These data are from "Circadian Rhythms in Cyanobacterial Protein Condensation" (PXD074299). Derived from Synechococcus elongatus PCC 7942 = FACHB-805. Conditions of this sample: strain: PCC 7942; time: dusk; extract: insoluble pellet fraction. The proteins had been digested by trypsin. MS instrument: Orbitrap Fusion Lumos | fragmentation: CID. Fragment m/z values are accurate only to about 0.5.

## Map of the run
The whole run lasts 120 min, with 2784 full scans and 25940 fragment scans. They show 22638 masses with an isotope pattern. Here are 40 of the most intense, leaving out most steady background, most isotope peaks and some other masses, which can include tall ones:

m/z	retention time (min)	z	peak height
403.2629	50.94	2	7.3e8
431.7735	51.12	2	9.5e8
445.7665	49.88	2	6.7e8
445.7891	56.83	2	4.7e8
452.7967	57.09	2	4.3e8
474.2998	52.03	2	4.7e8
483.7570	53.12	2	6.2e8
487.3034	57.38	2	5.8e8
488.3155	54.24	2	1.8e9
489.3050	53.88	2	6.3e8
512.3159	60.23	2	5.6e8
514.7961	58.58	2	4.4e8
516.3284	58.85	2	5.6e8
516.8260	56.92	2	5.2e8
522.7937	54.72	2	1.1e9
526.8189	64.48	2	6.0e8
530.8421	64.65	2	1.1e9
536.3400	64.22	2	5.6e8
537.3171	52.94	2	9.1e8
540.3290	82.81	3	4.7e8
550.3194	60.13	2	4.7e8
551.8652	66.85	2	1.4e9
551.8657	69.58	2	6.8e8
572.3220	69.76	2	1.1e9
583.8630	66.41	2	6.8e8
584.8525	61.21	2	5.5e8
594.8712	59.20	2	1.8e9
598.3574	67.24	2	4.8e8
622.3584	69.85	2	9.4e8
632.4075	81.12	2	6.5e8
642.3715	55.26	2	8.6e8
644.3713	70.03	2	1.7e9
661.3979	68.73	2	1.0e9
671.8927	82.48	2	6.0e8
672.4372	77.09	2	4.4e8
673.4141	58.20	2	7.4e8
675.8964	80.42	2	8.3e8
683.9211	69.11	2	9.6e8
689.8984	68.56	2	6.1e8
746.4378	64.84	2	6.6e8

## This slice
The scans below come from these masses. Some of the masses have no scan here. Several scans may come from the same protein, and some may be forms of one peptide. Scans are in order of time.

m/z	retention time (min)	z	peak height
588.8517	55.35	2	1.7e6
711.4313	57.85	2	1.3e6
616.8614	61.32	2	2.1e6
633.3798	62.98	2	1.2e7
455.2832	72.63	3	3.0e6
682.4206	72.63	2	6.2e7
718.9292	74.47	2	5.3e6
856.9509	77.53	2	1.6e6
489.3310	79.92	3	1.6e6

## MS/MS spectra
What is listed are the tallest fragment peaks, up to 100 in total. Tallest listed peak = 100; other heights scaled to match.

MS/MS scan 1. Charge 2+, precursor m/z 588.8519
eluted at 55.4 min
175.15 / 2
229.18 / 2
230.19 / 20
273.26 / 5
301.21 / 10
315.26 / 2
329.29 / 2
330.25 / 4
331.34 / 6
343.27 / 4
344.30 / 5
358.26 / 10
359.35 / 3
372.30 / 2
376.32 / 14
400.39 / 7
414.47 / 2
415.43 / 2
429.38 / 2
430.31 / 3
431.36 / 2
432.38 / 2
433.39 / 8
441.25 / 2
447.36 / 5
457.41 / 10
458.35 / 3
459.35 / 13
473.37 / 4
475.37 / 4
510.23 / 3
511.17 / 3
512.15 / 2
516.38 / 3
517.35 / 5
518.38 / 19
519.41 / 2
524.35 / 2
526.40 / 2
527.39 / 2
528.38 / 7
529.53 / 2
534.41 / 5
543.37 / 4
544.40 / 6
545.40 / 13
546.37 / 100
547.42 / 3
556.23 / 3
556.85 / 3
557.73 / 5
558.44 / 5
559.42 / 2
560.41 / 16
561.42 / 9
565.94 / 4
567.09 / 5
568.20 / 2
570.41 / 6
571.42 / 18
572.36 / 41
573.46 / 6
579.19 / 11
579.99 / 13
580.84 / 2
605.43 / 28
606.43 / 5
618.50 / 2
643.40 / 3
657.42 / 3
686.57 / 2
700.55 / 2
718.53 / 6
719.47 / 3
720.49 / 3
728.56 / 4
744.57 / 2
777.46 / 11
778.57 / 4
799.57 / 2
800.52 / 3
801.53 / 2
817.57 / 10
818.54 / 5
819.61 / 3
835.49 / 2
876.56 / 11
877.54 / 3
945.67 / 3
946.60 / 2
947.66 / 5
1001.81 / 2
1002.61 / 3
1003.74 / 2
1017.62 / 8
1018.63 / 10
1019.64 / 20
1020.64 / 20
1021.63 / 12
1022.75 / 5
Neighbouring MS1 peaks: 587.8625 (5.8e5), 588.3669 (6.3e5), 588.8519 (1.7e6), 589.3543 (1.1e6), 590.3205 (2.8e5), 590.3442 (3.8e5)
Fragment ions: 376.32 (y1 +K[TMT6plex]) | 433.39 (y2 +G) | 534.41 (y3 +T) | 605.43 (y4 +A) | 720.49 (y5 +D) | 777.46 (y6 +G) | 876.56 (y7 +V) | 301.21 (b1 +[TMT6plex]-A) | 400.39 (b2 +V) | 457.41 (b3 +G) | 572.36 (b4 +D) | 643.40 (b5 +A) | 744.57 (b6 +T) | 358.26 (y1-18) | 516.38 (y3-18) | 517.35 (y3-17) | 273.26 (a1) | 372.30 (a2) | 429.38 (a3) | 544.40 (a4) | 579.99 (p-18^2) | 458.35 (b3+i) | 573.46 (b4+i) | 606.43 (y4+i) | 778.57 (y6+i) | 877.54 (y7+i)
What it could be:
* [TMT6plex]-AVGDATGK[TMT6plex], probability 99%

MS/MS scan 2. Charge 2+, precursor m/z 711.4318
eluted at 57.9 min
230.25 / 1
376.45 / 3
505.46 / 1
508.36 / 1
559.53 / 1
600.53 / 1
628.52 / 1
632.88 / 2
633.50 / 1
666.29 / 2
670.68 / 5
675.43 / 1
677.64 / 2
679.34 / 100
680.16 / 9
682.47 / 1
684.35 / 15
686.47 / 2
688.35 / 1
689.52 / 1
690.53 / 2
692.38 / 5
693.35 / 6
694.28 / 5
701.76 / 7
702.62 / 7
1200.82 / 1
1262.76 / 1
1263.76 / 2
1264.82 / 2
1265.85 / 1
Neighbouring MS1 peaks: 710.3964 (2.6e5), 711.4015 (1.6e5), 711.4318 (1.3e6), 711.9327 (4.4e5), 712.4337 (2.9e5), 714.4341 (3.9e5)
Fragment ions: 376.45 (y1 +K[TMT6plex]) | 702.62 (p-18^2)
What it could be:
* [TMT6plex]-RLEAM[Oxidation]SIK[TMT6plex], probability 30%

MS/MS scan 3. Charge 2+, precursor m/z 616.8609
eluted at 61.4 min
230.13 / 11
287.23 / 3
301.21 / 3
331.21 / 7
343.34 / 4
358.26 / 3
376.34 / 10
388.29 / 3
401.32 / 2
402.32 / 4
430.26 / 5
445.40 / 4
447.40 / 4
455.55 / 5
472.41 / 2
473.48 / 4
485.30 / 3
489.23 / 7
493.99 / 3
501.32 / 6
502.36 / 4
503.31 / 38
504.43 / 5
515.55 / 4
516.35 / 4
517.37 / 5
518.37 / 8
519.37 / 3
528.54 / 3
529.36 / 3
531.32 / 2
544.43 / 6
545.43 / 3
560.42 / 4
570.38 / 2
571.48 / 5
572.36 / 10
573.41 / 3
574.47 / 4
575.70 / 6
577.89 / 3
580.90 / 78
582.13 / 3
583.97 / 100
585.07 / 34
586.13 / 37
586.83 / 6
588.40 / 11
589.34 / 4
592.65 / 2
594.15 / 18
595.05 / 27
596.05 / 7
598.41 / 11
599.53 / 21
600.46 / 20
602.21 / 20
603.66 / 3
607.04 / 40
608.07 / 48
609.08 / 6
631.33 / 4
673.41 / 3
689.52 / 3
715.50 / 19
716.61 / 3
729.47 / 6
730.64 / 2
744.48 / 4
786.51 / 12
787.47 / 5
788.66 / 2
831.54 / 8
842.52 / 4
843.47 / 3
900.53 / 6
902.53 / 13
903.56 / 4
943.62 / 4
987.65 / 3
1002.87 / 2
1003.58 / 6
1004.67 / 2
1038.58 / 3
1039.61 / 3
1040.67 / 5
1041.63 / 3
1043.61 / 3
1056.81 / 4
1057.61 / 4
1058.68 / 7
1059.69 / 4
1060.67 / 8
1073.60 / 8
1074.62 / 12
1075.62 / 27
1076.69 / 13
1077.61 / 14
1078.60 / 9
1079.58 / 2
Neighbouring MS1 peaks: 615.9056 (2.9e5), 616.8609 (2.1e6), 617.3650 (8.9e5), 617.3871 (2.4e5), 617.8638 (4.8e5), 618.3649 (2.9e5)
Fragment ions: 518.37 (y5) | 631.33 (y6 +L) | 744.48 (y7 +L) | 831.54 (y8 +S) | 902.53 (y9 +A) | 331.21 (b1 +[TMT6plex]-T) | 402.32 (b2 +A) | 489.23 (b3 +S) | 602.21 (b4 +L) | 715.50 (b5 +L) | 786.51 (b6 +A) | 900.53 (b7 +N) | 987.65 (b8 +S) | 1058.68 (b9 +A) | 430.26 (y4-17) | 1040.67 (b9-18) | 574.47 (a4) | 608.07 (p-18^2) | 519.37 (y5+i) | 716.61 (b5+i) | 787.47 (b6+i) | 903.56 (y9+i) | 1059.69 (b9+i)
What it could be:
* [TMT6plex]-TASLLANSAR, probability 99%

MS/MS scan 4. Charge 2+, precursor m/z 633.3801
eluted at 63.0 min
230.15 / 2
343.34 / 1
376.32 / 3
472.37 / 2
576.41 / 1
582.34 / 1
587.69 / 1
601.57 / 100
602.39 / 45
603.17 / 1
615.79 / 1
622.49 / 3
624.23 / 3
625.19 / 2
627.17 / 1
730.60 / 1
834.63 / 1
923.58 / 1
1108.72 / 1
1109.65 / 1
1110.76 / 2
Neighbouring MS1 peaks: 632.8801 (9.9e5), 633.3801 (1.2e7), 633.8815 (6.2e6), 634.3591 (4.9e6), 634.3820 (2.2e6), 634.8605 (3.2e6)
Fragment ions: 376.32 (y1 +K[TMT6plex]) | 576.41 (y3 +SI) | 343.34 (b1 +[TMT6plex]-L)
What it could be:
* [TMT6plex]-LEAM[Oxidation]SIK[TMT6plex], probability 90%

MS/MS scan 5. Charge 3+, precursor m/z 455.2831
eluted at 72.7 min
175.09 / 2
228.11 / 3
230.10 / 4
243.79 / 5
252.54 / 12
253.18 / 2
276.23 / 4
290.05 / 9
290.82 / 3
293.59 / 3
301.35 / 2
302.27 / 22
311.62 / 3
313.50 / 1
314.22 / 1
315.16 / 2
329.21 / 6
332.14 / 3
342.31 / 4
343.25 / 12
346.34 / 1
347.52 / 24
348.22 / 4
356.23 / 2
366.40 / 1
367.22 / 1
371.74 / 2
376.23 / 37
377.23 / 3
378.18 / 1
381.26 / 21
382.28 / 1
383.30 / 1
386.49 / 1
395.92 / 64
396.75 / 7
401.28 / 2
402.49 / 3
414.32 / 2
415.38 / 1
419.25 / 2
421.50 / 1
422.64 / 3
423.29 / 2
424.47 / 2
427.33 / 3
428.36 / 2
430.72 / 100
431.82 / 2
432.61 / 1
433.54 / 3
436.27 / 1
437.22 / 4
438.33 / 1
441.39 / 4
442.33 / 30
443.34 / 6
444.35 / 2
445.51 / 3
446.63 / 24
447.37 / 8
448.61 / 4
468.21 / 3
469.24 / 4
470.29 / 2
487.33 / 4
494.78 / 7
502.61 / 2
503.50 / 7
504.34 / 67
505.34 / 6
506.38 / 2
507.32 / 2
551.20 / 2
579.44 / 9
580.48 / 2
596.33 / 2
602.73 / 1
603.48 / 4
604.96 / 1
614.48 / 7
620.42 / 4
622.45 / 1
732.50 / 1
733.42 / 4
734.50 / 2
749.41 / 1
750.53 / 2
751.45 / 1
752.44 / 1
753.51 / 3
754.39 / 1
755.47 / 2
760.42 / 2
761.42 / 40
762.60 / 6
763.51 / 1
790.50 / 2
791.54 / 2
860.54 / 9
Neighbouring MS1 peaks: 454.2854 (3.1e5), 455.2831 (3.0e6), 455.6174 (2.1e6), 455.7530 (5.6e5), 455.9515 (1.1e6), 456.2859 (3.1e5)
Fragment ions: 376.23 (y1 +K[TMT6plex]) | 504.34 (y2 +Q) | 252.54 (y2^2) | 603.48 (y3 +V) | 302.27 (y3^2) | 614.48 (b4) | 761.42 (b5 +F) | 381.26 (b5^2) | 860.54 (b6 +V) | 430.72 (b6^2) | 494.78 (b7^2 +Q) | 487.33 (y2-17) | 596.33 (b4-18) | 377.23 (y1+i) | 505.34 (y2+i) | 762.60 (b5+i)
What it could be:
* [TMT6plex]-AIEAFVQK[TMT6plex], probability 99%

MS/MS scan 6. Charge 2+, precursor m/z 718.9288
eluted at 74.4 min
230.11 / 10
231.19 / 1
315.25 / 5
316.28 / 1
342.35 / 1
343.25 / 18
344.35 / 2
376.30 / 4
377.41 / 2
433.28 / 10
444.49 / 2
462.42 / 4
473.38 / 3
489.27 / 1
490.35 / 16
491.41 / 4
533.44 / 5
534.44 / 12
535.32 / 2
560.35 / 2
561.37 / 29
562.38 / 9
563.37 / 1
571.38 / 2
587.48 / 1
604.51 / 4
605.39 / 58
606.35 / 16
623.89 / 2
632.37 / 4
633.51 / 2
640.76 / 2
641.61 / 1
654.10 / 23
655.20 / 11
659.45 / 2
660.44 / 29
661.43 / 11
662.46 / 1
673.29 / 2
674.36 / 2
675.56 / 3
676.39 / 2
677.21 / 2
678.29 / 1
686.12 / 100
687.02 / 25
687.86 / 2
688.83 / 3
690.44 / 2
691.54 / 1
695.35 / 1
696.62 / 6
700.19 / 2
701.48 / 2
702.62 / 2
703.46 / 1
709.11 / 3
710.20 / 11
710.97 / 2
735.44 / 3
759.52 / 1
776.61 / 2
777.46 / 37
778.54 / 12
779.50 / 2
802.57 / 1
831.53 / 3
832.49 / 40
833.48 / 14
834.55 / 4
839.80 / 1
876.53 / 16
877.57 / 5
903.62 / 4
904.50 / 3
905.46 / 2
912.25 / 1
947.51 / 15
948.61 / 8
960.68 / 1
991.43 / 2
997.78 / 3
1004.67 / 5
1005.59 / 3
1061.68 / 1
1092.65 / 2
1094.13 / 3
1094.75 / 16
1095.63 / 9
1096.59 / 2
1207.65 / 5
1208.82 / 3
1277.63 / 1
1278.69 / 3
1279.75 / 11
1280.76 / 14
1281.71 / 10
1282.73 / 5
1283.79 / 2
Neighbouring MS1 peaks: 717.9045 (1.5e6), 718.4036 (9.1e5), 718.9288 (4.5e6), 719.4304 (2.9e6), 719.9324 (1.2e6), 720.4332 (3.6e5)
Relative to scan 1, the neutral mass is about 260.15 Da heavier. Shared peaks include that scan's y1, y2, y3, y4, y6 and y7. Shifted by that mass: scan 1's b1 to 561.37 (b3 here), b2 to 660.44 (b4 here), b4 to 832.49 (b6 here), b5 to 903.62 (b7 here), b6 to 1004.67 (b8 here).
Fragment ions: 376.30 (y1 +K[TMT6plex]) | 433.28 (y2 +G) | 534.44 (y3 +T) | 605.39 (y4 +A) | 777.46 (y6 +GD) | 876.53 (y7 +V) | 947.51 (y8 +A) | 1094.75 (y9 +F) | 343.25 (b1 +[TMT6plex]-L) | 490.35 (b2 +F) | 561.37 (b3 +A) | 660.44 (b4 +V) | 832.49 (b6 +GD) | 903.62 (b7 +A) | 1004.67 (b8 +T) | 315.25 (a1) | 462.42 (a2) | 533.44 (a3) | 632.37 (a4) | 710.20 (p-18^2) | 491.41 (b2+i) | 535.32 (y3+i) | 562.38 (b3+i) | 606.35 (y4+i) | 661.43 (b4+i) | 778.54 (y6+i) | 833.48 (b6+i) | 877.57 (y7+i) | 904.50 (b7+i) | 948.61 (y8+i) | 1005.59 (b8+i) | 1095.63 (y9+i)
What it could be:
* [TMT6plex]-LFAVGDATGK[TMT6plex], probability 99%

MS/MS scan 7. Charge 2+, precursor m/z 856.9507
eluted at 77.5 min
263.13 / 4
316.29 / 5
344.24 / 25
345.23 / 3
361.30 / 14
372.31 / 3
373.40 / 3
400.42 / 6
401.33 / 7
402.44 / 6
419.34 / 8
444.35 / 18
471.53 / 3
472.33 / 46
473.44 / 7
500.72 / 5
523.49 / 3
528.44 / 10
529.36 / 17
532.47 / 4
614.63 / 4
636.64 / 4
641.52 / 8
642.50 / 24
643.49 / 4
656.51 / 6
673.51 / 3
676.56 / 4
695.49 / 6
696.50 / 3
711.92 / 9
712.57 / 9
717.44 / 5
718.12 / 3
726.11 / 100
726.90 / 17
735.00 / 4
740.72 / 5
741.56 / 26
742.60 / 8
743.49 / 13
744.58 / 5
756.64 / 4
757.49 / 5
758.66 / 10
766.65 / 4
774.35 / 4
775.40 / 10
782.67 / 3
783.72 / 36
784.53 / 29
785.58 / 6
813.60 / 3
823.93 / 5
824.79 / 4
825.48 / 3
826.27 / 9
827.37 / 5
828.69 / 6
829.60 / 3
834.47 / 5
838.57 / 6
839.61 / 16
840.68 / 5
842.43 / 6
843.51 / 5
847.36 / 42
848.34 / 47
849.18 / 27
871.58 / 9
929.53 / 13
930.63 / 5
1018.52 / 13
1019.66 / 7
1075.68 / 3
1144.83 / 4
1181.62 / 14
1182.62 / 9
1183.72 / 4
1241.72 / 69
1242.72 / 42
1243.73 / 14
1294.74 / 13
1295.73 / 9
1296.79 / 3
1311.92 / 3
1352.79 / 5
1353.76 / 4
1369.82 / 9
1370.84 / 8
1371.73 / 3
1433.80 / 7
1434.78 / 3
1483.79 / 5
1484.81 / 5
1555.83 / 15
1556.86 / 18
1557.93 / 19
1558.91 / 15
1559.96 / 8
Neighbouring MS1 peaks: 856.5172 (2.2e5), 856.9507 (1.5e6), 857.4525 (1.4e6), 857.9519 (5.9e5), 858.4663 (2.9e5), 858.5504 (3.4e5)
Fragment ions: 263.13 (y2 +PF) | 419.34 (y3 +R) | 532.47 (y4 +I) | 695.49 (y5 +Y) | 842.43 (y6 +F) | 929.53 (y7 +S) | 529.36 (y8^2 +Q) | 1241.72 (y10 +PS) | 1369.82 (y11 +Q) | 344.24 (b1 +[TMT6plex]-N) | 472.33 (b2 +Q) | 656.51 (b4 +PS) | 871.58 (b6 +QS) | 1018.52 (b7 +F) | 1181.62 (b8 +Y) | 1294.74 (b9 +I) | 726.11 (b10^2 +R) | 401.33 (y3-18) | 825.48 (y6-17) | 1352.79 (y11-17) | 1433.80 (b10-17) | 316.29 (a1) | 444.35 (a2) | 848.34 (p-18^2) | 473.44 (b2+i) | 696.50 (y5+i) | 930.63 (y7+i) | 1019.66 (b7+i) | 1182.62 (b8+i) | 1242.72 (y10+i) | 1295.73 (b9+i) | 1353.76 (y11-17+i) | 1370.84 (y11+i) | 1434.78 (b10-17+i)
What it could be:
* [TMT6plex]-NQPSQSFYIRPF, probability 99%

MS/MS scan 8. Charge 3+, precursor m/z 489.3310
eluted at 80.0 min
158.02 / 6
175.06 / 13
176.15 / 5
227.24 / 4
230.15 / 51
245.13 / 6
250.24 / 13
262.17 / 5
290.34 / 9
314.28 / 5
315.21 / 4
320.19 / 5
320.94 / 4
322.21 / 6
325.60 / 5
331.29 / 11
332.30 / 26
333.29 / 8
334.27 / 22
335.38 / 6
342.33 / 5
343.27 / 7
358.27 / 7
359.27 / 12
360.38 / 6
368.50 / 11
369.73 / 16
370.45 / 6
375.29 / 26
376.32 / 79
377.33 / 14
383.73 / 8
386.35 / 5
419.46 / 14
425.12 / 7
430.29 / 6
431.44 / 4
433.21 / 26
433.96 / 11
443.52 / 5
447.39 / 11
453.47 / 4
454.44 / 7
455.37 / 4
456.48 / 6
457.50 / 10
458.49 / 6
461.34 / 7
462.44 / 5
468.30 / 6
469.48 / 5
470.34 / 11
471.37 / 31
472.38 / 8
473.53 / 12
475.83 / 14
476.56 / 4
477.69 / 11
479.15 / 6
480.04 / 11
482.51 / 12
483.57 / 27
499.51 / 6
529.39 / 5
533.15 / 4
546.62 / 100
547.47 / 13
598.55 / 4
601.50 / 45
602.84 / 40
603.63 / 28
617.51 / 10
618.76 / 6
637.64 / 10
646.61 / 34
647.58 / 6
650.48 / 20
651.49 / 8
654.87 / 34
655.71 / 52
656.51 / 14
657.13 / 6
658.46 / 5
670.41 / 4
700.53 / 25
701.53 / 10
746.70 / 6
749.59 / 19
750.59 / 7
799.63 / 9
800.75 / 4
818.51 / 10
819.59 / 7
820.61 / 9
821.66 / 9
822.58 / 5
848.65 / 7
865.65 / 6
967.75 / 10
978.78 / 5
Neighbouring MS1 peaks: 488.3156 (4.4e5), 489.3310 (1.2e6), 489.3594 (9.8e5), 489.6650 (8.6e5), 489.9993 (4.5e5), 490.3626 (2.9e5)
Fragment ions: 175.06 (y1 +R) | 262.17 (y2 +S) | 375.29 (y3 +L) | 601.50 (y5 +LL) | 700.53 (y6 +V) | 799.63 (y7 +V) | 967.75 (y9 +PA) | 343.27 (b1 +[TMT6plex]-L) | 499.51 (b2 +R) | 250.24 (b2^2) | 334.27 (b4^2 +PA) | 383.73 (b5^2 +V) | 865.65 (b6 +V) | 433.21 (b6^2) | 978.78 (b7 +L) | 546.62 (b8^2 +L) | 602.84 (b9^2 +L) | 646.61 (b10^2 +S) | 470.34 (y4-18) | 650.48 (b4-17) | 637.64 (b10-18^2) | 471.37 (a2) | 483.57 (p-18^3) | 651.49 (b4-17+i) | 701.53 (y6+i) | 800.75 (y7+i)
What it could be:
* [TMT6plex]-LRPAVVLLLSR, probability 99%

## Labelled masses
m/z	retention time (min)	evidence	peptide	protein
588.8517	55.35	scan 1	[TMT6plex]-AVGDATGK[TMT6plex]	Dihydrolipoyl dehydrogenase (Q31NZ1)
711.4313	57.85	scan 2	[TMT6plex]-RLEAM[Oxidation]SIK[TMT6plex] (only a guess)	rpsM, if the peptide is right
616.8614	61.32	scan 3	[TMT6plex]-TASLLANSAR	Trans-hexaprenyltranstransferase (Q31KM7)
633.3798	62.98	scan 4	[TMT6plex]-LEAM[Oxidation]SIK[TMT6plex]	rpsM
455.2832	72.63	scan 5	[TMT6plex]-AIEAFVQK[TMT6plex]	ilvE
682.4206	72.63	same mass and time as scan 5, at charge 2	[TMT6plex]-AIEAFVQK[TMT6plex]	ilvE
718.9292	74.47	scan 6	[TMT6plex]-LFAVGDATGK[TMT6plex]	Dihydrolipoyl dehydrogenase (Q31NZ1)
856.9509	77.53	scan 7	[TMT6plex]-NQPSQSFYIRPF	ilvE
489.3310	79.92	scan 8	[TMT6plex]-LRPAVVLLLSR	Trans-hexaprenyltranstransferase (Q31KM7)

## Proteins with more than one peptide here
- Scans 1 and 6: 2 peptides of Dihydrolipoyl dehydrogenase (Synpcc7942_1198, Q31NZ1). These scans cover residues 319-328 of its 479 residues.
- Scans 3 and 8: 2 peptides of Trans-hexaprenyltranstransferase (Synpcc7942_2362, Q31KM7). These scans cover residues 48-58 and 175-184 of its 323 residues.
- Scans 5 and 7: 2 peptides of Branched-chain-amino-acid aminotransferase (ilvE, Q31PG0). These scans cover residues 82-101 of its 304 residues.